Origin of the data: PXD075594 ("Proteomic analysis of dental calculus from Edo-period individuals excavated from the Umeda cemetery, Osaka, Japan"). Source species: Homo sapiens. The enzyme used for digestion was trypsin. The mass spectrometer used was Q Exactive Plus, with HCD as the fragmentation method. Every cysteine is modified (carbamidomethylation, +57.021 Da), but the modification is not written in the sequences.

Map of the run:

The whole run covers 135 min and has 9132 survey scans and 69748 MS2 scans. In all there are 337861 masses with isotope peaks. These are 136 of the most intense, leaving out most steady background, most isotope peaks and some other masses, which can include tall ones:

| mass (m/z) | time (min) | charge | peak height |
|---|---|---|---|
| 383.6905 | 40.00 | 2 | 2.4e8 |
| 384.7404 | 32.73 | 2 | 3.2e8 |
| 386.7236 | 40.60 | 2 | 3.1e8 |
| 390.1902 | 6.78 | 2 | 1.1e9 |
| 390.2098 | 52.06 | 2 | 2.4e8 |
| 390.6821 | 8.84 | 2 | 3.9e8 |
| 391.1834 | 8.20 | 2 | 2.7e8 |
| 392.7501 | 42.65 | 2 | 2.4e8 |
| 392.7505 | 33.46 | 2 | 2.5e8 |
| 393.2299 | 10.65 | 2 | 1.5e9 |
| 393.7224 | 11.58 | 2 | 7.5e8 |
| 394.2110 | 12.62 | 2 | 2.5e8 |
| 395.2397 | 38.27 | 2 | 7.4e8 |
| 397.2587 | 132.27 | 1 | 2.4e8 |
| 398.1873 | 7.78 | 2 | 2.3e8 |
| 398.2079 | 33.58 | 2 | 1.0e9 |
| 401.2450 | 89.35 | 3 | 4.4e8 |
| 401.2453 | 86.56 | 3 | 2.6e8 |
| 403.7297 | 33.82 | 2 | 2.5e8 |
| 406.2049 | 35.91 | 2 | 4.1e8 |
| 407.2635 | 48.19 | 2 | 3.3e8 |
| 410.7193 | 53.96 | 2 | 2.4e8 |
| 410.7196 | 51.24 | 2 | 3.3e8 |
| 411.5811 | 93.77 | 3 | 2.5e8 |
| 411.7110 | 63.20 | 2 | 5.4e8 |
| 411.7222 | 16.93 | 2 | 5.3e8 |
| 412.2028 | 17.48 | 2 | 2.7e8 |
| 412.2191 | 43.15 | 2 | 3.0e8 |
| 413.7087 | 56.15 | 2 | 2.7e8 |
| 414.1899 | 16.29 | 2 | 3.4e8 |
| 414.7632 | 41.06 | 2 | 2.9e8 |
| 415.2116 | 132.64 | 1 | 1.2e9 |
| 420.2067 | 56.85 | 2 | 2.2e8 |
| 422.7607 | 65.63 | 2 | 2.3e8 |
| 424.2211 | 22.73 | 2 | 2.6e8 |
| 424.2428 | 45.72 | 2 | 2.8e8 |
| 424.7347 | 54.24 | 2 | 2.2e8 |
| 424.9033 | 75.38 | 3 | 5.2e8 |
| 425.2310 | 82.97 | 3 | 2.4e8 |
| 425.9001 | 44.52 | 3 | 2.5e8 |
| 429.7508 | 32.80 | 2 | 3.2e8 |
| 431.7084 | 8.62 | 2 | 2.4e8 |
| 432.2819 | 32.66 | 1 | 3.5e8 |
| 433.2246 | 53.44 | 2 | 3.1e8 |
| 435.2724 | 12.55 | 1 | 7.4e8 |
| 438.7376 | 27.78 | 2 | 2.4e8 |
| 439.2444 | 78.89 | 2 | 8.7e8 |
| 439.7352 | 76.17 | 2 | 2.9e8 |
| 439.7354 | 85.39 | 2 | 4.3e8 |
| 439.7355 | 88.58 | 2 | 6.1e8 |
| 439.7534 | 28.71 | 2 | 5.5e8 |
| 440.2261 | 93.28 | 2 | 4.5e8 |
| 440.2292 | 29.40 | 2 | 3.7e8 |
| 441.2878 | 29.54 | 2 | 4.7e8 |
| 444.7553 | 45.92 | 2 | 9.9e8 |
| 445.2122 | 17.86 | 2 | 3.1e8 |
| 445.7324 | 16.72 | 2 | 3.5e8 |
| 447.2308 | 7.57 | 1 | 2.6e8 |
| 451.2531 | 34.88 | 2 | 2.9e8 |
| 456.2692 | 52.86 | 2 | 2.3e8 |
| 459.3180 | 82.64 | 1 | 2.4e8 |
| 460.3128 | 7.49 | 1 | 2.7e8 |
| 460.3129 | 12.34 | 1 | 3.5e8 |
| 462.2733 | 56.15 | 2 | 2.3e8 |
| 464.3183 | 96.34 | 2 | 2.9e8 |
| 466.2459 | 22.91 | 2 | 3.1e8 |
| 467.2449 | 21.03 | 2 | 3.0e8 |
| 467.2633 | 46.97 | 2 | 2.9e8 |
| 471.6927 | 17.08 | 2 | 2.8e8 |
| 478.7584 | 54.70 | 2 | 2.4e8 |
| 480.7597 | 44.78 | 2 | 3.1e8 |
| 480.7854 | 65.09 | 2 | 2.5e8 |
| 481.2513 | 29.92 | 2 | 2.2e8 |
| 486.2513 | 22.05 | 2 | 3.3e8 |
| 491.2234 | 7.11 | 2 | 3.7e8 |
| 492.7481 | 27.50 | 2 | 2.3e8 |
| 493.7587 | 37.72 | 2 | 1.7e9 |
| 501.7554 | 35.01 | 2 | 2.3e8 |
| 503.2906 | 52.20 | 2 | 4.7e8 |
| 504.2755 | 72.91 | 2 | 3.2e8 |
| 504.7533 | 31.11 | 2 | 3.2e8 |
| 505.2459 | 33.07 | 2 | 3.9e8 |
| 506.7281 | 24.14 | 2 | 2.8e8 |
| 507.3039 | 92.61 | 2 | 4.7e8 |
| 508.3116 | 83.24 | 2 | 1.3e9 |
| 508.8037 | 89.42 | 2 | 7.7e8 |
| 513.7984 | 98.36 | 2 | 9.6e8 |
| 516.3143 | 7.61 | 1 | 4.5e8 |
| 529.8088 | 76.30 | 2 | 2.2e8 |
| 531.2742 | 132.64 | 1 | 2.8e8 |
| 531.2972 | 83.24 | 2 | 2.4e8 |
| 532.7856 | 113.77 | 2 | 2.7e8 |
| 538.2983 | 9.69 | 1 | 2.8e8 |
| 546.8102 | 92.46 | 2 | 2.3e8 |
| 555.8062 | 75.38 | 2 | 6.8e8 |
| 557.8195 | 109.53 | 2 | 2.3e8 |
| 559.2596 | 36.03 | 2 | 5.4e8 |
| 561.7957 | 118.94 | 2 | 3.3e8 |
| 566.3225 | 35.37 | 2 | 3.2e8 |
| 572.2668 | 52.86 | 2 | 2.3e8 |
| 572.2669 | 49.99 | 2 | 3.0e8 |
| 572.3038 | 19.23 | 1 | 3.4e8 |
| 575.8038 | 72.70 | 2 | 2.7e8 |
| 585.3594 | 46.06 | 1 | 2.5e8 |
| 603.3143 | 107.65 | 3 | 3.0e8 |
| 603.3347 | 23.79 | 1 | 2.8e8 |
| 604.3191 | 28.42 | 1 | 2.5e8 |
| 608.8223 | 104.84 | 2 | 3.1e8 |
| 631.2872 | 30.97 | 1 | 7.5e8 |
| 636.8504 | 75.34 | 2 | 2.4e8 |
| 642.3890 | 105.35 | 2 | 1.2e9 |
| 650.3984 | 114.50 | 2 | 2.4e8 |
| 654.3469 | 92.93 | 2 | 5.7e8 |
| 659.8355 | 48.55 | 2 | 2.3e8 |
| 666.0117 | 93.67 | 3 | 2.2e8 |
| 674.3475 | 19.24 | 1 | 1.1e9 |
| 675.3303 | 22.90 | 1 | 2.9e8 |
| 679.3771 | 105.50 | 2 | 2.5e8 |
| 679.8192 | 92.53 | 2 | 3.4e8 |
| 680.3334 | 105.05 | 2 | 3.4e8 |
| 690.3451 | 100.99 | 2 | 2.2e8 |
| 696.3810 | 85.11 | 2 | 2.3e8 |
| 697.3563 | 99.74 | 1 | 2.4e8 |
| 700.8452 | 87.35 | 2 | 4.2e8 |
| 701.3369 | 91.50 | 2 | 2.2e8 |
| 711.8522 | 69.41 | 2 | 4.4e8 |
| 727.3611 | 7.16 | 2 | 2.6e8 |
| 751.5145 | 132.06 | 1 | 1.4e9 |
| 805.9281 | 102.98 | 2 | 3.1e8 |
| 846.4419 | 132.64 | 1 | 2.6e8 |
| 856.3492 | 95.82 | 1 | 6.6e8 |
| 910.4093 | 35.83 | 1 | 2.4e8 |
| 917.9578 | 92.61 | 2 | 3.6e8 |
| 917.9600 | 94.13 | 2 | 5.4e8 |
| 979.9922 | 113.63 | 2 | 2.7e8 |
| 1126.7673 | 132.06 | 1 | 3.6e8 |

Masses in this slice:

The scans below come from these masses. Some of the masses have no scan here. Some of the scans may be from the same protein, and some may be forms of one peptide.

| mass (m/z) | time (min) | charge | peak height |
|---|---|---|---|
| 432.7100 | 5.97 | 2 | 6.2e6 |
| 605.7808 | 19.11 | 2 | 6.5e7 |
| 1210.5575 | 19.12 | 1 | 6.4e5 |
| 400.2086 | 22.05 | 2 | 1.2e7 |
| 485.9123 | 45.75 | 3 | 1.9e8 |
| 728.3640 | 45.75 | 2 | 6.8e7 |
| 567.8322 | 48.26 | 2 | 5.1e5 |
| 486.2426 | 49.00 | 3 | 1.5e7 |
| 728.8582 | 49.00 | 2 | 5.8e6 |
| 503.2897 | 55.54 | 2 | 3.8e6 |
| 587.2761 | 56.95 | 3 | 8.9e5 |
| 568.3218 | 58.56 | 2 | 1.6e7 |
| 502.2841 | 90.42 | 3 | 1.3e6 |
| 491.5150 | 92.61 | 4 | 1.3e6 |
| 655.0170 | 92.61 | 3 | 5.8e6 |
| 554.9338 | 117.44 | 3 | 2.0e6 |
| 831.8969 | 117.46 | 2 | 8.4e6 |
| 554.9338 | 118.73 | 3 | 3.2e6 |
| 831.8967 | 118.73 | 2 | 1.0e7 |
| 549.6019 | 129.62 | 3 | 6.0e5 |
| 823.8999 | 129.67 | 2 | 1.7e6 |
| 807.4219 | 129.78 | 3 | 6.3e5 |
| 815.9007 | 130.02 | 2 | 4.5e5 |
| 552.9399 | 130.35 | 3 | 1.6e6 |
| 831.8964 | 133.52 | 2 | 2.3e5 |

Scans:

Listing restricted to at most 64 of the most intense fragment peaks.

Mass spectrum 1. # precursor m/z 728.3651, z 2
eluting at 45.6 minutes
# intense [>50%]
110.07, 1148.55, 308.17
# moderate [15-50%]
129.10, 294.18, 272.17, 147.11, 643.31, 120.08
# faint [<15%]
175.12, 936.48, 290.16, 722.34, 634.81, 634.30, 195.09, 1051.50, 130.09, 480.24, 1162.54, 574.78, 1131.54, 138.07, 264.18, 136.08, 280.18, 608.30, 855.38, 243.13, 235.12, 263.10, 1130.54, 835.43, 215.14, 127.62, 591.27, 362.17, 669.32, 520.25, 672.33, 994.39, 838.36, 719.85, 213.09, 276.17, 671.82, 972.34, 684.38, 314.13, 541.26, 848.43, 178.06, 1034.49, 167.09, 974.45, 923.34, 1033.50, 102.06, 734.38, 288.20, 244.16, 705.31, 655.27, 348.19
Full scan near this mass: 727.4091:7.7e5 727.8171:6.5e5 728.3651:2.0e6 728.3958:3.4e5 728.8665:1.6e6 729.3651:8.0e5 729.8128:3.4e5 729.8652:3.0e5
Fragment matches:
* 147.11 = y1 +K
* 294.18 = y2 +F
* 480.24 = y4 +GE
* 608.30 = y5 +Q
* 722.34 = y6 +N
* 835.43 = y7 +L
* 936.48 = y8 +T
* 1051.50 = y9 +D
* 1148.55 = y10 +P
* 574.78 = y10^2
* 643.31 = y11^2 +H
* 671.82 = y12^2 +G
* 308.17 = b3 +LGH
* 520.25 = b5 +PD
* 734.38 = b7 +TL
* 848.43 = b8 +N
* 1033.50 = b10 +QG
* 1162.54 = b11 +E
* 129.10 = y1-18
* 130.09 = y1-17
* 276.17 = y2-18
* 591.27 = y5-17
* 705.31 = y6-17
* 1130.54 = y10-18
* 1131.54 = y10-17
* 634.30 = y11-18^2
* 290.16 = b3-18
* 280.18 = a3
* 719.85 = parent-17^2
* 167.09 = GH-28 internal
* 195.09 = GH internal
* 213.09 = PD internal
* 215.14 = TL internal
* 235.12 = HP internal
* 314.13 = PDT internal
* 541.26 = PDTLN internal
* 669.32 = PDTLNQ internal
* 102.06 = immonium E
* 110.07 = immonium H
* 120.08 = immonium F
* 634.81 = y11-18^2 13C
* 672.33 = y12^2 13C
Candidate: LGHPDTLNQGEFK
Confidence: 99%
From: Protein S100-A9 (S100A9, P06702)

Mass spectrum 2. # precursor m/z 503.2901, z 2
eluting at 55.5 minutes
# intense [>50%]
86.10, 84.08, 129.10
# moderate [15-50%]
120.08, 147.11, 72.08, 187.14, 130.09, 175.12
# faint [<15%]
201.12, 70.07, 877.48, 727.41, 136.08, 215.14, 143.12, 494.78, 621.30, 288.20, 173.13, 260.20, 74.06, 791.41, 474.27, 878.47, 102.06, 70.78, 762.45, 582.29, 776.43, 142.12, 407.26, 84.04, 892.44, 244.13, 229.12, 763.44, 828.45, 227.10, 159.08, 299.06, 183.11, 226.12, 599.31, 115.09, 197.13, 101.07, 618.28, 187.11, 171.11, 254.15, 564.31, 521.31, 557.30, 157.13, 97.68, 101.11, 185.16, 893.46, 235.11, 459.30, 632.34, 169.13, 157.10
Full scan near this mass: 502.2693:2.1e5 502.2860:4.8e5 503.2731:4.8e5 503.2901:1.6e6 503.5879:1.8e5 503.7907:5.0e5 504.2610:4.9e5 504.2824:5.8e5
Fragment matches:
* 147.11 = y1 +K
* 260.20 = y2 +L
* 407.26 = y3 +F
* 521.31 = y4 +N
* 762.45 = y6 +LQ
* 877.48 = y7 +D
* 244.13 = b2 +KD
* 599.31 = b5 +LQN
* 129.10 = y1-18
* 130.09 = y1-17
* 632.34 = y5-17
* 226.12 = b2-18
* 227.10 = b2-17
* 582.29 = b5-17
* 101.11 = a1
* 494.78 = parent-17^2
* 84.04 = immonium Q-17
* 84.08 = immonium K-17
* 86.10 = immonium L/I
* 101.07 = immonium Q
* 120.08 = immonium F
Candidate: KDLQNFLK
Confidence: 99%
From: Protein S100-A9 (S100A9, P06702)

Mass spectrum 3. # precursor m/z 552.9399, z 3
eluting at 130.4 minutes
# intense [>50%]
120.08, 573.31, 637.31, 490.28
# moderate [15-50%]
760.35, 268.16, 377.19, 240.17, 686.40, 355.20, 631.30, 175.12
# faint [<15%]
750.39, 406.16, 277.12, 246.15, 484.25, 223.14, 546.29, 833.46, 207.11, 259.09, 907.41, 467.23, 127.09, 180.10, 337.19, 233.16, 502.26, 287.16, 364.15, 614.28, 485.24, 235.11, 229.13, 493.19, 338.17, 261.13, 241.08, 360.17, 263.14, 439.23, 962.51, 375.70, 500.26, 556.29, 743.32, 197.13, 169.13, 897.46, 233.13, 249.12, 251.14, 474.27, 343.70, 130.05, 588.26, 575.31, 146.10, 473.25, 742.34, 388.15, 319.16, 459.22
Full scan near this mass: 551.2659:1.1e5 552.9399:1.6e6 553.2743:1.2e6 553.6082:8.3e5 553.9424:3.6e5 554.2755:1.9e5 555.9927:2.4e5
Fragment matches:
* 175.12 = y1 +R
* 246.15 = y2 +A
* 377.19 = y3 +M
* 490.28 = y4 +L
* 637.31 = y5 +M[Oxidation]
* 319.16 = y5^2
* 750.39 = y6 +I
* 375.70 = y6^2
* 897.46 = y7 +F
* 268.16 = b2 +[Delta:H(2)C(2)]-QL
* 355.20 = b3 +S
* 502.26 = b4 +F
* 631.30 = b5 +E
* 760.35 = b6 +E
* 907.41 = b7 +F
* 229.13 = y2-17
* 360.17 = y3-17
* 473.25 = y4-17
* 573.31 = y5-64
* 287.16 = y5-64^2
* 686.40 = y6-64
* 343.70 = y6-64^2
* 833.46 = y7-64
* 962.51 = y8-64
* 251.14 = b2-17
* 337.19 = b3-18
* 338.17 = b3-17
* 484.25 = b4-18
* 485.24 = b4-17
* 614.28 = b5-17
* 742.34 = b6-18
* 743.32 = b6-17
* 127.09 = a1
* 240.17 = a2
* 474.27 = a4
* 207.11 = SF-28 internal
* 233.13 = IM[Oxidation]-28 internal
* 235.11 = SF internal
* 241.08 = EE-18 internal
* 249.12 = FE-28 internal
* 259.09 = EE internal
* 261.13 = IM[Oxidation] internal
* 277.12 = FE internal
* 364.15 = SFE internal
* 388.15 = FEE-18 internal
* 406.16 = FEE internal
* 493.19 = SFEE internal
* 120.08 = immonium F
Candidate: [Delta:H(2)C(2)]-QLSFEEFIM[Oxidation]LMAR
Confidence: 90%
From: Protein S100-A9 (S100A9, P06702)

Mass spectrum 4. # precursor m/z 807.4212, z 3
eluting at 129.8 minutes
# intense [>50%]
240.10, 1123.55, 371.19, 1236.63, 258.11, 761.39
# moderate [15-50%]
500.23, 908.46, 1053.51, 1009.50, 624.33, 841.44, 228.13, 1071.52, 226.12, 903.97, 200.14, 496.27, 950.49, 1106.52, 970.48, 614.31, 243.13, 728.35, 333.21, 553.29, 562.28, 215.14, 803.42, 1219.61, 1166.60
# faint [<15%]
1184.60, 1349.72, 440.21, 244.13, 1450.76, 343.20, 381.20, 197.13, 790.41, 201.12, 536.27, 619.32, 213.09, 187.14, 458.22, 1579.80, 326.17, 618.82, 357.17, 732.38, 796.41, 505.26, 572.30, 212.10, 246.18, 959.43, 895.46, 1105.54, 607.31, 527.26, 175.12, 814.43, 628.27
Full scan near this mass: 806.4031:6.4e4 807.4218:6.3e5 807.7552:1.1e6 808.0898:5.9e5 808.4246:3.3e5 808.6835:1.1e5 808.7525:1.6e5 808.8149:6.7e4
Fragment matches:
* 246.18 = y2 +VK
* 333.21 = y3 +S
* 496.27 = y4 +Y
* 624.33 = y5 +Q
* 761.39 = y6 +H
* 381.20 = y6^2
* 908.46 = y7 +F
* 1009.50 = y8 +T
* 505.26 = y8^2
* 1123.55 = y9 +N
* 562.28 = y9^2
* 1236.63 = y10 +I
* 618.82 = y10^2
* 1349.72 = y11 +I
* 1450.76 = y12 +T
* 1579.80 = y13 +E
* 790.41 = y13^2
* 903.97 = y15^2 +NI
* 458.22 = b4
* 536.27 = b9^2
* 607.31 = y5-17
* 1105.54 = y9-18
* 1106.52 = y9-17
* 1219.61 = y10-17
* 440.21 = b4-18
* 527.26 = b9-18^2
* 1166.60 = b10-18
* 187.14 = TI-28 internal
* 197.13 = TI-18 internal
* 200.14 = NI-28 internal
* 215.14 = TI internal
* 228.13 = NI internal
* 243.13 = LE internal
* 357.17 = NIE internal
* 371.19 = QLE internal
* 619.32 = y10^2 13C
Candidate: SQLERNIETIINTFHQYSVK
Confidence: 95%
Not ruled out: SLQERNIETIINTFHQYSVK, 5%
The order of two neighbouring residues is in doubt.
From: Protein S100-A9 (S100A9, P06702)

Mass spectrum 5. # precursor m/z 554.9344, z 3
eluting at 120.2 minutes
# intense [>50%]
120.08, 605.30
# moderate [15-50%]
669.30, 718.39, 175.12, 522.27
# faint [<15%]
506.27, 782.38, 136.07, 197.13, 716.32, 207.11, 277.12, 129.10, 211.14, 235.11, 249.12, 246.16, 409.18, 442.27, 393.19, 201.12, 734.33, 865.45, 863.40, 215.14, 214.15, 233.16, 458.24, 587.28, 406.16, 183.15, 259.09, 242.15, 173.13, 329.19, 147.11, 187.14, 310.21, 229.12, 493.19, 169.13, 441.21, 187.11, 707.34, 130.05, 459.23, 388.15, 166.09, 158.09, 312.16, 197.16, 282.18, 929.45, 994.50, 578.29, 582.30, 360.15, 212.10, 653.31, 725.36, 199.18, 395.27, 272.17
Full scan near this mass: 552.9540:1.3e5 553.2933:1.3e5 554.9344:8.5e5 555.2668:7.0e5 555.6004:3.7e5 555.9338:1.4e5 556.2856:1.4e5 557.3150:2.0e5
Fragment matches:
* 175.12 = y1 +R
* 246.16 = y2 +A
* 409.18 = y3 +M[Dioxidation]
* 522.27 = y4 +L
* 669.30 = y5 +M[Oxidation]
* 782.38 = y6 +I
* 929.45 = y7 +F
* 242.15 = b2 +QL
* 329.19 = b3 +S
* 734.33 = b6 +FEE
* 994.50 = b8 +FI
* 158.09 = y1-17
* 605.30 = y5-64
* 718.39 = y6-64
* 312.16 = b3-17
* 458.24 = b4-18
* 459.23 = b4-17
* 587.28 = b5-18
* 716.32 = b6-18
* 863.40 = b7-18
* 214.15 = a2
* 173.13 = LS-28 internal
* 201.12 = LS internal
* 207.11 = SF-28 internal
* 235.11 = SF internal
* 249.12 = FE-28 internal
* 259.09 = EE internal
* 277.12 = FE internal
* 388.15 = FEE-18 internal
* 406.16 = FEE internal
* 493.19 = SFEE internal
* 120.08 = immonium F
Candidate: QLSFEEFIM[Oxidation]LM[Dioxidation]AR
Confidence: 90%
From: Protein S100-A9 (S100A9, P06702)

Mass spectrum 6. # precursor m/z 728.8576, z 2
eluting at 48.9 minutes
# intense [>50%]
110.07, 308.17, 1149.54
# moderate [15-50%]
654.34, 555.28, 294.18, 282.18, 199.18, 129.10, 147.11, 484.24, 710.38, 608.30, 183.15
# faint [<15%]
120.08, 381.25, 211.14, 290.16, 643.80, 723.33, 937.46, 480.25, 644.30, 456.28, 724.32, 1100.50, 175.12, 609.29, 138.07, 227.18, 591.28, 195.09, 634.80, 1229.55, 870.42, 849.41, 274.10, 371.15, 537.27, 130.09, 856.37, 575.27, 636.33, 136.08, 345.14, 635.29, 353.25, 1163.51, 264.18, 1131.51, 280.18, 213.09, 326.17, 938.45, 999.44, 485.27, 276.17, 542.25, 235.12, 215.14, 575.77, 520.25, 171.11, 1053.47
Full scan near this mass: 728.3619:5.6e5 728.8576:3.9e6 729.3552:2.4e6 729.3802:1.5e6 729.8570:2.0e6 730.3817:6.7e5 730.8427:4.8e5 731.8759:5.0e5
Relative to scan 1, this peptide measures about 0.99 Da heavier. Recurring here: that scan's b3, b5, y1, y2, y4 and y5. Moved by the same mass, divided by the ion's charge: scan 1's b8 to 849.41, y6 to 723.33, y8 to 937.46, y10 to 1149.54, y10^2 to 575.27.
Fragment matches:
* 147.11 = y1 +K
* 294.18 = y2 +F
* 480.25 = y4 +GE
* 608.30 = y5 +Q
* 723.33 = y6 +N[Deamidated]
* 937.46 = y8 +TL
* 1149.54 = y10 +PD
* 575.27 = y10^2
* 643.80 = y11^2 +H
* 171.11 = b2 +LG
* 308.17 = b3 +H
* 520.25 = b5 +PD
* 849.41 = b8 +TLN[Deamidated]
* 129.10 = y1-18
* 130.09 = y1-17
* 276.17 = y2-18
* 591.28 = y5-17
* 634.80 = y11-18^2
* 635.29 = y11-17^2
* 290.16 = b3-18
* 280.18 = a3
* 195.09 = GH internal
* 213.09 = PD internal
* 215.14 = TL internal
* 235.12 = HP internal
* 542.25 = PDTLN[Deamidated] internal
* 110.07 = immonium H
* 120.08 = immonium F
Candidate: LGHPDTLN[Deamidated]QGEFK
Confidence: 98%
From: Protein S100-A9 (S100A9, P06702)

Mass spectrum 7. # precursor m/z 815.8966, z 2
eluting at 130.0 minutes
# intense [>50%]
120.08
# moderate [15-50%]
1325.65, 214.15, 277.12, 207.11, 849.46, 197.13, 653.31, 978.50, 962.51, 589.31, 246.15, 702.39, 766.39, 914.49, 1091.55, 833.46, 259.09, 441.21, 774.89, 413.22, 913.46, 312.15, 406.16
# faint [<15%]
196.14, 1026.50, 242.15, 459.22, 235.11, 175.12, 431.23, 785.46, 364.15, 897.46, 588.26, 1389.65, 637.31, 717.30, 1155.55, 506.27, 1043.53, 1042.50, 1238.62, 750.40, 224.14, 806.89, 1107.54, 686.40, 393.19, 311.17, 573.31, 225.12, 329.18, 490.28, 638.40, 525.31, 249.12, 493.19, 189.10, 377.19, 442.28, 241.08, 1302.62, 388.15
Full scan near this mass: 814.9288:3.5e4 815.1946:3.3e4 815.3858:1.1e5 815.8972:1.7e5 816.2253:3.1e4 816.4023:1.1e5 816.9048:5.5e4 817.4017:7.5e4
Against scan 3, this peptide measures about 26.02 Da lighter. Recurring here: that scan's y1, y2, y3, y4, y5, y6 and y7. Shifted by that mass: scan 3's b2 to 242.15, b3 to 329.18.
Fragment matches:
* 175.12 = y1 +R
* 246.15 = y2 +A
* 377.19 = y3 +M
* 490.28 = y4 +L
* 637.31 = y5 +M[Oxidation]
* 750.40 = y6 +I
* 897.46 = y7 +F
* 1026.50 = y8 +E
* 1155.55 = y9 +E
* 1302.62 = y10 +F
* 1389.65 = y11 +S
* 242.15 = b2 +QL
* 329.18 = b3 +S
* 573.31 = y5-64
* 686.40 = y6-64
* 833.46 = y7-64
* 962.51 = y8-64
* 1091.55 = y9-64
* 1238.62 = y10-64
* 1325.65 = y11-64
* 224.14 = b2-18
* 225.12 = b2-17
* 311.17 = b3-18
* 312.15 = b3-17
* 459.22 = b4-17
* 588.26 = b5-17
* 717.30 = b6-17
* 214.15 = a2
* 806.89 = parent-18^2
* 364.15 = SFE internal
* 388.15 = FEE-18 internal
* 406.16 = FEE internal
* 493.19 = SFEE internal
* 120.08 = immonium F
Candidate: QLSFEEFIM[Oxidation]LMAR
Confidence: 55%
Not ruled out: QLSFEEFIMLM[Oxidation]AR, 35%
The peaks do not settle the modification site.
From: Protein S100-A9 (S100A9, P06702)

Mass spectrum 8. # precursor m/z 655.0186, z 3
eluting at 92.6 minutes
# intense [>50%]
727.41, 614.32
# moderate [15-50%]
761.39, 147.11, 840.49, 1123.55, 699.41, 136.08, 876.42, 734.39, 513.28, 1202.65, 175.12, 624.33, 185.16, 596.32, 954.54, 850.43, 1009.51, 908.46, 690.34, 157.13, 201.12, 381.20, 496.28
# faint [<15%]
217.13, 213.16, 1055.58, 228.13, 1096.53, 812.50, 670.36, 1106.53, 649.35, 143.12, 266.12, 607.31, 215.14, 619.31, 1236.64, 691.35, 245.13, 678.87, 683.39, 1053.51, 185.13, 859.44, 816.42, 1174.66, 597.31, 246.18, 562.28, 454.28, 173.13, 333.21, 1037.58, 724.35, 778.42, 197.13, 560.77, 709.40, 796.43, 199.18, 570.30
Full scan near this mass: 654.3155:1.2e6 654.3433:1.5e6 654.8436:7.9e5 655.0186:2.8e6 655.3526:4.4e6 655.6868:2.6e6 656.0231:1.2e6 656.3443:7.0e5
Compared with scan 4, the neutral mass is about 457.21 Da lighter. Recurring here: scan 4's y5, y6, y6^2, y7, y8, y9, y9^2 and y10.
Fragment matches:
* 147.11 = y1 +K
* 246.18 = y2 +V
* 333.21 = y3 +S
* 496.28 = y4 +Y
* 624.33 = y5 +Q
* 761.39 = y6 +H
* 381.20 = y6^2
* 908.46 = y7 +F
* 1009.51 = y8 +T
* 1123.55 = y9 +N
* 562.28 = y9^2
* 1236.64 = y10 +I
* 513.28 = b4
* 614.32 = b5 +T
* 727.41 = b6 +I
* 840.49 = b7 +I
* 954.54 = b8 +N
* 1055.58 = b9 +T
* 1202.65 = b10 +F
* 670.36 = b11^2 +H
* 734.39 = b12^2 +Q
* 859.44 = b14^2 +YS
* 607.31 = y5-17
* 1106.53 = y9-17
* 596.32 = b5-18
* 709.40 = b6-18
* 1037.58 = b9-18
* 850.43 = b14-18^2
* 699.41 = a6
* 812.50 = a7
* 1174.66 = a10
* 649.35 = parent-17^3
* 197.13 = TI-18 internal
* 215.14 = TI internal
* 228.13 = NI internal
* 266.12 = HQ internal
* 136.08 = immonium Y
Candidate: RNIETIINTFHQYSVK
Confidence: 99%
From: Protein S100-A9 (S100A9, P06702)

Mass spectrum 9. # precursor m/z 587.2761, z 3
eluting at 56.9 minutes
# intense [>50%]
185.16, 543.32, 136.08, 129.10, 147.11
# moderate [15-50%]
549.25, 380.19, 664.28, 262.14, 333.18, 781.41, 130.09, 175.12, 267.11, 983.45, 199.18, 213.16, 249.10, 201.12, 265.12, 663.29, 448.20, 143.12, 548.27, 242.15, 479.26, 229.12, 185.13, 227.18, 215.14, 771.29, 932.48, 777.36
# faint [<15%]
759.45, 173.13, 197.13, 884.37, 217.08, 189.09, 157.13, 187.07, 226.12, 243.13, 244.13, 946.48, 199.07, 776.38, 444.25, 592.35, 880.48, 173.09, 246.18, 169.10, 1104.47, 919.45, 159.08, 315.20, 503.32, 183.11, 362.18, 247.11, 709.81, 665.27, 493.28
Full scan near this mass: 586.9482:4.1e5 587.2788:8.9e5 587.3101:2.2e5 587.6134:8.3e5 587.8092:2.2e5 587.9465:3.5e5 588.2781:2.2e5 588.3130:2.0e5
Fragment matches:
* 147.11 = y1 +K
* 262.14 = y2 +D
* 333.18 = y3 +A
* 448.20 = y4 +N[Deamidated]
* 549.25 = y5 +T
* 664.28 = y6 +D
* 777.36 = y7 +L
* 709.81 = y12^2
* 213.16 = b2 +VI
* 479.26 = b4 +EH
* 592.35 = b5 +I
* 983.45 = b8 +M[Oxidation]ED
* 129.10 = y1-18
* 130.09 = y1-17
* 244.13 = y2-18
* 1104.47 = y10-64
* 919.45 = b8-64
* 185.16 = a2
* 362.18 = IEH-18 internal
* 380.19 = IEH internal
* 493.28 = IEHI internal
Candidate: VIEHIM[Oxidation]EDLDTN[Deamidated]ADK
Confidence: 98%
From: Protein S100-A9 (S100A9, P06702)

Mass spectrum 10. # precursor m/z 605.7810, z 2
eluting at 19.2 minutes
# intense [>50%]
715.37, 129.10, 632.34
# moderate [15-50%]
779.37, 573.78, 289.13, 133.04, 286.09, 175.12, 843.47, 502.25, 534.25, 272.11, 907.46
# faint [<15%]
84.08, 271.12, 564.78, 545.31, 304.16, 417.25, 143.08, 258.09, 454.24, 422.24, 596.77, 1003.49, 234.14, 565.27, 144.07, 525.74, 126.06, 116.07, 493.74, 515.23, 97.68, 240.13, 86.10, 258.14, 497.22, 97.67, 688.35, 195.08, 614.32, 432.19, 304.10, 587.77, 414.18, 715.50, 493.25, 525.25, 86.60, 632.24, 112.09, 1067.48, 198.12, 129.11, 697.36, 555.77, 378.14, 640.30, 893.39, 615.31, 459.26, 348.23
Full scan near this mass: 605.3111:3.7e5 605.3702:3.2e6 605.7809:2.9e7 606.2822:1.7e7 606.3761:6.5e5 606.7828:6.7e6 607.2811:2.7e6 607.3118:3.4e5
Fragment matches:
* 175.12 = y1 +R
* 304.16 = y2 +E
* 417.25 = y3 +L
* 545.31 = y4 +Q
* 632.34 = y5 +S
* 779.37 = y6 +M[Oxidation]
* 907.46 = y7 +K
* 454.24 = y7^2
* 534.25 = y8^2 +C
* 144.07 = b1 +[Acetyl]-T
* 304.10 = b2 +C
* 432.19 = b3 +K
* 614.32 = y5-18
* 615.31 = y5-17
* 715.37 = y6-64
* 843.47 = y7-64
* 422.24 = y7-64^2
* 1003.49 = y8-64
* 502.25 = y8-64^2
* 525.25 = y8-18^2
* 525.74 = y8-17^2
* 286.09 = b2-18
* 414.18 = b3-18
* 515.23 = b4-64
* 116.07 = a1
* 573.78 = parent-64^2
* 596.77 = parent-18^2
* 84.08 = immonium K-17
* 86.10 = immonium L/I
* 112.09 = immonium R-17
* 129.11 = immonium R
* 133.04 = immonium C(cam)
Candidate: [Acetyl]-TCKM[Oxidation]SQLER
Confidence: 99%
From: Protein S100-A9 (S100A9, P06702)

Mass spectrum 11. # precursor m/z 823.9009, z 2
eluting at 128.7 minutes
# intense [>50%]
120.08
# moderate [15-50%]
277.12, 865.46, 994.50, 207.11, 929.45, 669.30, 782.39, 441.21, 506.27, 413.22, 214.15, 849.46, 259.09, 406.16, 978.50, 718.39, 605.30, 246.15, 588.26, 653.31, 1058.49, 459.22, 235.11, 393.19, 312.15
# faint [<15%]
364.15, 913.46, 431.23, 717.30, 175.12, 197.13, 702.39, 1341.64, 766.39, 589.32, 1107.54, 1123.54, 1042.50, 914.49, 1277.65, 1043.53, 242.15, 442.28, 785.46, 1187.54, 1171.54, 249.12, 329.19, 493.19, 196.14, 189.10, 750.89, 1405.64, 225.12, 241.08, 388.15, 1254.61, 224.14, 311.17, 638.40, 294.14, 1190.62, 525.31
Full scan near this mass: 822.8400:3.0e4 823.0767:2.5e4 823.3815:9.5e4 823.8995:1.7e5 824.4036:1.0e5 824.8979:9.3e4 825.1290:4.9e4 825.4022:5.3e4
Against scan 5, this peptide measures about 15.99 Da lighter. The peaks in common include scan 5's b2, y1 and y2. Moved by the same mass: scan 5's y3 to 393.19, y4 to 506.27, y5 to 653.31, y6 to 766.39, y7 to 913.46.
Fragment matches:
* 175.12 = y1 +R
* 246.15 = y2 +A
* 393.19 = y3 +M[Oxidation]
* 506.27 = y4 +L
* 653.31 = y5 +M[Oxidation]
* 766.39 = y6 +I
* 913.46 = y7 +F
* 1042.50 = y8 +E
* 1171.54 = y9 +E
* 1405.64 = y11 +SF
* 242.15 = b2 +QL
* 442.28 = y4-64
* 702.39 = y6-64
* 849.46 = y7-64
* 978.50 = y8-64
* 1107.54 = y9-64
* 1254.61 = y10-64
* 1341.64 = y11-64
* 224.14 = b2-18
* 225.12 = b2-17
* 311.17 = b3-18
* 312.15 = b3-17
* 459.22 = b4-17
* 588.26 = b5-17
* 717.30 = b6-17
* 214.15 = a2
* 207.11 = SF-28 internal
* 235.11 = SF internal
* 241.08 = EE-18 internal
* 249.12 = FE-28 internal
* 259.09 = EE internal
* 277.12 = FE internal
* 364.15 = SFE internal
* 388.15 = FEE-18 internal
* 406.16 = FEE internal
* 493.19 = SFEE internal
* 120.08 = immonium F
Candidate: QLSFEEFIM[Oxidation]LM[Oxidation]AR
Confidence: 99%
From: Protein S100-A9 (S100A9, P06702)

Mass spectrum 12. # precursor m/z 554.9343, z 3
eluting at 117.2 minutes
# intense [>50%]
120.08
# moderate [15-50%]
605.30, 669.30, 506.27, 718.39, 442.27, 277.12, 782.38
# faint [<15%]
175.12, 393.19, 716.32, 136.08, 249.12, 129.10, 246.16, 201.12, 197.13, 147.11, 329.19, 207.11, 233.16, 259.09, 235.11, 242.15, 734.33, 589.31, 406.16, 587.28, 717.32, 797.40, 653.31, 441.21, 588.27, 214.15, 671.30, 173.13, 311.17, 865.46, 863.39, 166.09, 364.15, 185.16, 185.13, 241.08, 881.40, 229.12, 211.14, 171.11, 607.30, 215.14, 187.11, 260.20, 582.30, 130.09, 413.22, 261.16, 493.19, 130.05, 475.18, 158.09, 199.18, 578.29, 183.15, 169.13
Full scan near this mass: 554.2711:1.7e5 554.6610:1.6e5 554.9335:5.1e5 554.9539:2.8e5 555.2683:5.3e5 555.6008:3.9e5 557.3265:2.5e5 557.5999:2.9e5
The same precursor as scan 5, but 3 min earlier. A modification may sit on another residue here, which would move the fragments between the two sites. Recurring here: scan 5's b2, b6, y1, y2, y5 and y6.
Fragment matches:
* 175.12 = y1 +R
* 246.16 = y2 +A
* 393.19 = y3 +M[Oxidation]
* 506.27 = y4 +L
* 669.30 = y5 +M[Dioxidation]
* 782.38 = y6 +I
* 242.15 = b2 +QL
* 734.33 = b6
* 881.40 = b7 +F
* 158.09 = y1-17
* 329.19 = y3-64
* 442.27 = y4-64
* 605.30 = y5-64
* 718.39 = y6-64
* 865.46 = y7-64
* 311.17 = b3-18
* 587.28 = b5-18
* 588.27 = b5-17
* 716.32 = b6-18
* 863.39 = b7-18
* 214.15 = a2
* 173.13 = LS-28 internal
* 201.12 = LS internal
* 207.11 = SF-28 internal
* 233.16 = FI-28 internal
* 235.11 = SF internal
* 241.08 = EE-18 internal
* 249.12 = FE-28 internal
* 259.09 = EE internal
* 261.16 = FI internal
* 277.12 = FE internal
* 364.15 = SFE internal
* 406.16 = FEE internal
* 493.19 = SFEE internal
* 120.08 = immonium F
Candidate: QLSFEEFIM[Dioxidation]LM[Oxidation]AR
Confidence: 90%
From: Protein S100-A9 (S100A9, P06702)

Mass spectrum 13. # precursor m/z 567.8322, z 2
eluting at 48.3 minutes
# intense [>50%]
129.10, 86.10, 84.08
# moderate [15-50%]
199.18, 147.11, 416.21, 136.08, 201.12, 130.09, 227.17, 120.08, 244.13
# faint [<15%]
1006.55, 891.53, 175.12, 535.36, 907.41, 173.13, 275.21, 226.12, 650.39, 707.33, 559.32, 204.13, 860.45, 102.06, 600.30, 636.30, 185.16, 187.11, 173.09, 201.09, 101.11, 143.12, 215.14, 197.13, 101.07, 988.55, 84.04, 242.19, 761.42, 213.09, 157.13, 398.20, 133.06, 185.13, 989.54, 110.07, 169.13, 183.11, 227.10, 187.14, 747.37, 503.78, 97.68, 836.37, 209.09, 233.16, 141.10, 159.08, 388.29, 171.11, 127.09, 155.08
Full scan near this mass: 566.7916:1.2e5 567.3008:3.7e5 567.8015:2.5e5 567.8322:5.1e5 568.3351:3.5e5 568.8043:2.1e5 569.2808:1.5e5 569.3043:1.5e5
Against scan 2, the neutral mass is about 129.08 Da heavier. The peaks in common include that scan's b2 and y1. Moved by the same mass: scan 2's y4 to 650.39 (y5 here), y6 to 891.53 (y7 here), y7 to 1006.55 (y8 here).
Fragment matches:
* 147.11 = y1 +K
* 275.21 = y2 +K
* 388.29 = y3 +L
* 535.36 = y4 +F
* 650.39 = y5 +N[Deamidated]
* 891.53 = y7 +LQ
* 1006.55 = y8 +D
* 503.78 = y8^2
* 244.13 = b2 +KD
* 600.30 = b5 +LQN[Deamidated]
* 747.37 = b6 +F
* 860.45 = b7 +L
* 988.55 = b8 +K
* 129.10 = y1-18
* 130.09 = y1-17
* 761.42 = y6-17
* 989.54 = y8-17
* 226.12 = b2-18
* 227.10 = b2-17
* 101.11 = a1
* 559.32 = parent-17^2
* 84.04 = immonium Q-17
* 84.08 = immonium K-17
* 86.10 = immonium L/I
* 101.07 = immonium Q
* 120.08 = immonium F
Candidate: KDLQN[Deamidated]FLKK
Confidence: 99%
From: Protein S100-A9 (S100A9, P06702)

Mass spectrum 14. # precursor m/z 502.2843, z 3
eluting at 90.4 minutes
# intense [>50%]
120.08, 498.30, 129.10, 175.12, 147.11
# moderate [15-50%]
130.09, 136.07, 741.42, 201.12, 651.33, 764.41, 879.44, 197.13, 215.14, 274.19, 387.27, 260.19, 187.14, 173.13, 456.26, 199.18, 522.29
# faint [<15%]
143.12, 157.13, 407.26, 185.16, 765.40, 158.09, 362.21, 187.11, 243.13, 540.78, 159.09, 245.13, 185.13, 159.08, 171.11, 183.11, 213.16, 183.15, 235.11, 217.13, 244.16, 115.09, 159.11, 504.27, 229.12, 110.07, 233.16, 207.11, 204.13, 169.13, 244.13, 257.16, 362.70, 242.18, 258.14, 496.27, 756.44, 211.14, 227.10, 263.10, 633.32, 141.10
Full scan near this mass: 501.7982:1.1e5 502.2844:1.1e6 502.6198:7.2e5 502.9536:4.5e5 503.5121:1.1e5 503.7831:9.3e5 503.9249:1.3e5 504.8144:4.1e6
Against scan 2, the neutral mass is about 499.27 Da heavier. Shared peaks include scan 2's y1, y2 and y3.
Fragment matches:
* 147.11 = y1 +K
* 260.19 = y2 +L
* 407.26 = y3 +F
* 204.13 = y3^2
* 522.29 = y4 +N[Deamidated]
* 651.33 = y5 +Q[Deamidated]
* 764.41 = y6 +L
* 879.44 = y7 +D
* 504.27 = y8^2 +K
* 243.13 = b2 +EL
* 498.30 = b4 +VR
* 741.42 = b6 +KD
* 129.10 = y1-18
* 130.09 = y1-17
* 242.18 = y2-18
* 362.21 = b6-18^2
* 362.70 = b6-17^2
* 540.78 = b9-18^2
* 215.14 = a2
* 496.27 = parent-18^3
* 185.16 = LV-28 internal
* 201.12 = DL-28 internal
* 213.16 = LV internal
* 229.12 = DL internal
* 235.11 = N[Deamidated]F-28 internal
* 244.13 = KD internal
* 263.10 = N[Deamidated]F internal
* 120.08 = immonium F
Candidate: ELVRKDLQ[Deamidated]N[Deamidated]FLK
Confidence: 99%
From: Protein S100-A9 (S100A9, P06702)

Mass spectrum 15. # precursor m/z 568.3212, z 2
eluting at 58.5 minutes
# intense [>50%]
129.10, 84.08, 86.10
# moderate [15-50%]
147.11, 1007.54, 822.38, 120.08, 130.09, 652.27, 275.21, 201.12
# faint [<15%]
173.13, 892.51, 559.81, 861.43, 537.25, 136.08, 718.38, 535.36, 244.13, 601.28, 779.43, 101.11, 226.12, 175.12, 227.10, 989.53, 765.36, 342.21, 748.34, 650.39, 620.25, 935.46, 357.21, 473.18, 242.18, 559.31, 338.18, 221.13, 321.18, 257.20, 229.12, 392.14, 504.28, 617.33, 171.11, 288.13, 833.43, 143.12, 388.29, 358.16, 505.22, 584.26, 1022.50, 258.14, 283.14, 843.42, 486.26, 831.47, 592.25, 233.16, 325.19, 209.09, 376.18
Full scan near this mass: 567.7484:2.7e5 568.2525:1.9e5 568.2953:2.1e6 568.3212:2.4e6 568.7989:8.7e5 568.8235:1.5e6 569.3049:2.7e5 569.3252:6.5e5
Relative to scan 13, this peptide measures about 0.98 Da heavier. Shared peaks include that scan's b2, y1, y2, y3, y4 and y5. Moved by the same mass: scan 13's b5 to 601.28, b6 to 748.34, b7 to 861.43, b8 to 989.53, y7 to 892.51.
Fragment matches:
* 147.11 = y1 +K
* 275.21 = y2 +K
* 388.29 = y3 +L
* 535.36 = y4 +F
* 650.39 = y5 +N[Deamidated]
* 779.43 = y6 +Q[Deamidated]
* 892.51 = y7 +L
* 1007.54 = y8 +D
* 504.28 = y8^2
* 244.13 = b2 +KD
* 357.21 = b3 +L
* 486.26 = b4 +Q[Deamidated]
* 601.28 = b5 +N[Deamidated]
* 748.34 = b6 +F
* 861.43 = b7 +L
* 989.53 = b8 +K
* 129.10 = y1-18
* 130.09 = y1-17
* 257.20 = y2-18
* 226.12 = b2-18
* 227.10 = b2-17
* 584.26 = b5-17
* 843.42 = b7-18
* 101.11 = a1
* 833.43 = a7
* 559.31 = parent-18^2
* 559.81 = parent-17^2
* 201.12 = DL-28 internal
* 229.12 = DL internal
* 242.18 = LK internal
* 358.16 = DLQ[Deamidated] internal
* 376.18 = N[Deamidated]FL internal
* 392.14 = Q[Deamidated]N[Deamidated]F internal
* 473.18 = DLQ[Deamidated]N[Deamidated] internal
* 505.22 = LQ[Deamidated]N[Deamidated]F internal
* 84.08 = immonium K-17
* 86.10 = immonium L/I
* 120.08 = immonium F
Candidate: KDLQ[Deamidated]N[Deamidated]FLKK
Confidence: 99%
From: Protein S100-A9 (S100A9, P06702)

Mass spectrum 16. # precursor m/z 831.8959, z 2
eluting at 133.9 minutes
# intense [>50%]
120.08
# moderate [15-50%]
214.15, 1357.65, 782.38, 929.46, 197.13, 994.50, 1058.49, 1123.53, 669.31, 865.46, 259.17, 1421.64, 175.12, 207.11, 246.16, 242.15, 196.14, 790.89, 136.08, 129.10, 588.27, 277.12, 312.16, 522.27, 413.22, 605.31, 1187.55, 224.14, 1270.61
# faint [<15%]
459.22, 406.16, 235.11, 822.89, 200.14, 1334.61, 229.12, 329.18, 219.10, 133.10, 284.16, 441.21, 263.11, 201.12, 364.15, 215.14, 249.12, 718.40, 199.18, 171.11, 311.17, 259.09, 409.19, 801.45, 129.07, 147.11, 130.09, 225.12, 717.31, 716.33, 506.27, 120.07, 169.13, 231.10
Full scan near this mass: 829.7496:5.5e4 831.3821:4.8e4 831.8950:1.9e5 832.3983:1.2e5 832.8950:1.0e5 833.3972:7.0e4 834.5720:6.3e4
The same neutral mass as scan 12, at another charge, but 17 min later. A modification may sit on another residue here, which would move the fragments between the two sites. The peaks in common include that scan's b2, y1, y2, y5 and y6.
Fragment matches:
* 175.12 = y1 +R
* 246.16 = y2 +A
* 409.19 = y3 +M[Dioxidation]
* 522.27 = y4 +L
* 669.31 = y5 +M[Oxidation]
* 782.38 = y6 +I
* 929.46 = y7 +F
* 1058.49 = y8 +E
* 1187.55 = y9 +E
* 1334.61 = y10 +F
* 1421.64 = y11 +S
* 242.15 = b2 +QL
* 329.18 = b3 +S
* 994.50 = b8
* 865.46 = y7-64
* 1270.61 = y10-64
* 1357.65 = y11-64
* 224.14 = b2-18
* 225.12 = b2-17
* 311.17 = b3-18
* 312.16 = b3-17
* 459.22 = b4-17
* 588.27 = b5-17
* 716.33 = b6-18
* 717.31 = b6-17
* 1123.53 = b9-18
* 214.15 = a2
* 822.89 = parent-18^2
* 201.12 = LS internal
* 207.11 = SF-28 internal
* 231.10 = EE-28 internal
* 235.11 = SF internal
* 249.12 = FE-28 internal
* 259.09 = EE internal
* 277.12 = FE internal
* 364.15 = SFE internal
* 406.16 = FEE internal
* 120.08 = immonium F
Candidate: QLSFEEFIM[Oxidation]LM[Dioxidation]AR
Confidence: 90%
From: Protein S100-A9 (S100A9, P06702)

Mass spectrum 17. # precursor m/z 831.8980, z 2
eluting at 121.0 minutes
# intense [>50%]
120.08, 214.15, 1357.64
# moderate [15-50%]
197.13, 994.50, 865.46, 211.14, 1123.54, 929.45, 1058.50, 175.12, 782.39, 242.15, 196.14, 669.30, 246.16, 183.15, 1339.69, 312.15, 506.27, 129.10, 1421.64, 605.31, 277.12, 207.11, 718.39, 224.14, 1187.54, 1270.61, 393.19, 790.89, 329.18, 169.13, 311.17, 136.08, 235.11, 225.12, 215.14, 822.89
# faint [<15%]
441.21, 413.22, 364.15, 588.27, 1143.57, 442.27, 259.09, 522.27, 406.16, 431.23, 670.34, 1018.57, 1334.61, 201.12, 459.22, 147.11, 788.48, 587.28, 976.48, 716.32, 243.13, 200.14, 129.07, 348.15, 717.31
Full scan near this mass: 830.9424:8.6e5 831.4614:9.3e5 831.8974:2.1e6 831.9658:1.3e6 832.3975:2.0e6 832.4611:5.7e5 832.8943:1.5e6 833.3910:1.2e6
The same neutral mass as scan 5, in a different charge state. A modification may sit on another residue here, which would move the fragments between the two sites. Shared peaks include scan 5's b2, b3, y1, y2, y5, y6 and y7.
Fragment matches:
* 175.12 = y1 +R
* 246.16 = y2 +A
* 393.19 = y3 +M[Oxidation]
* 506.27 = y4 +L
* 669.30 = y5 +M[Dioxidation]
* 782.39 = y6 +I
* 929.45 = y7 +F
* 1058.50 = y8 +E
* 1187.54 = y9 +E
* 1334.61 = y10 +F
* 1421.64 = y11 +S
* 242.15 = b2 +QL
* 329.18 = b3 +S
* 442.27 = y4-64
* 605.31 = y5-64
* 718.39 = y6-64
* 865.46 = y7-64
* 994.50 = y8-64
* 1123.54 = y9-64
* 1270.61 = y10-64
* 1357.64 = y11-64
* 224.14 = b2-18
* 225.12 = b2-17
* 311.17 = b3-18
* 312.15 = b3-17
* 459.22 = b4-17
* 587.28 = b5-18
* 716.32 = b6-18
* 717.31 = b6-17
* 976.48 = b8-18
* 214.15 = a2
* 822.89 = parent-18^2
* 201.12 = LS internal
* 207.11 = SF-28 internal
* 235.11 = SF internal
* 259.09 = EE internal
* 277.12 = FE internal
* 364.15 = SFE internal
* 406.16 = FEE internal
* 120.08 = immonium F
Candidate: QLSFEEFIM[Dioxidation]LM[Oxidation]AR
Confidence: 90%
From: Protein S100-A9 (S100A9, P06702)

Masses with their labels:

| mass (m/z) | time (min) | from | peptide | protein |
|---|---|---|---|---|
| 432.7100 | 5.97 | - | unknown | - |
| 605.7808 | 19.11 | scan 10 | [Acetyl]-TCKM[Oxidation]SQLER | S100A9 |
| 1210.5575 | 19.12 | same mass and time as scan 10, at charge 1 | [Acetyl]-TCKM[Oxidation]SQLER | S100A9 |
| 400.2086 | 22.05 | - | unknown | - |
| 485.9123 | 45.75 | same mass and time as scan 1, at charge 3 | LGHPDTLNQGEFK | S100A9 |
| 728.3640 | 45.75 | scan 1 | LGHPDTLNQGEFK | S100A9 |
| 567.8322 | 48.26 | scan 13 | KDLQN[Deamidated]FLKK | S100A9 |
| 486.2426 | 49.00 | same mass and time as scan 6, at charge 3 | LGHPDTLN[Deamidated]QGEFK | S100A9 |
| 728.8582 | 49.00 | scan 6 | LGHPDTLN[Deamidated]QGEFK | S100A9 |
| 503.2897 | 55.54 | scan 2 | KDLQNFLK | S100A9 |
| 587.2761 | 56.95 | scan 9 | VIEHIM[Oxidation]EDLDTN[Deamidated]ADK | S100A9 |
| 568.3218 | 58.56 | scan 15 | KDLQ[Deamidated]N[Deamidated]FLKK | S100A9 |
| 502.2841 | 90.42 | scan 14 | ELVRKDLQ[Deamidated]N[Deamidated]FLK | S100A9 |
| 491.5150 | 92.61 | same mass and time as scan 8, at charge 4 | RNIETIINTFHQYSVK | S100A9 |
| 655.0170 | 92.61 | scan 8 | RNIETIINTFHQYSVK | S100A9 |
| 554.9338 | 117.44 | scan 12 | QLSFEEFIM[Dioxidation]LM[Oxidation]AR | S100A9 |
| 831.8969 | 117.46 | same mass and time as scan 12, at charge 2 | QLSFEEFIM[Dioxidation]LM[Oxidation]AR | S100A9 |
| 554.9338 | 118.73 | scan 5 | QLSFEEFIM[Oxidation]LM[Dioxidation]AR | S100A9 |
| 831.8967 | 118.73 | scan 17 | QLSFEEFIM[Dioxidation]LM[Oxidation]AR | S100A9 |
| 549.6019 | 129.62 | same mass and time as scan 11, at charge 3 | QLSFEEFIM[Oxidation]LM[Oxidation]AR | S100A9 |
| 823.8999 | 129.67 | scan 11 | QLSFEEFIM[Oxidation]LM[Oxidation]AR | S100A9 |
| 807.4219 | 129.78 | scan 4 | SQLERNIETIINTFHQYSVK | S100A9 |
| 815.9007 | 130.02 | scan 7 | QLSFEEFIM[Oxidation]LMAR (site uncertain) | S100A9 |
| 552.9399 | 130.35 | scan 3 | [Delta:H(2)C(2)]-QLSFEEFIM[Oxidation]LMAR | S100A9 |
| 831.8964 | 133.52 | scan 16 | QLSFEEFIM[Oxidation]LM[Dioxidation]AR | S100A9 |

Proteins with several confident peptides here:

- Scans 1, 2, 3, 4, 5, 6, 7, 8, 9, 10, 11, 12, 13, 14, 15, 16 and 17: 9 peptides of Protein S100-A9 (S100A9, P06702). These scans cover residues 2-51 and 58-85 of its 114 residues.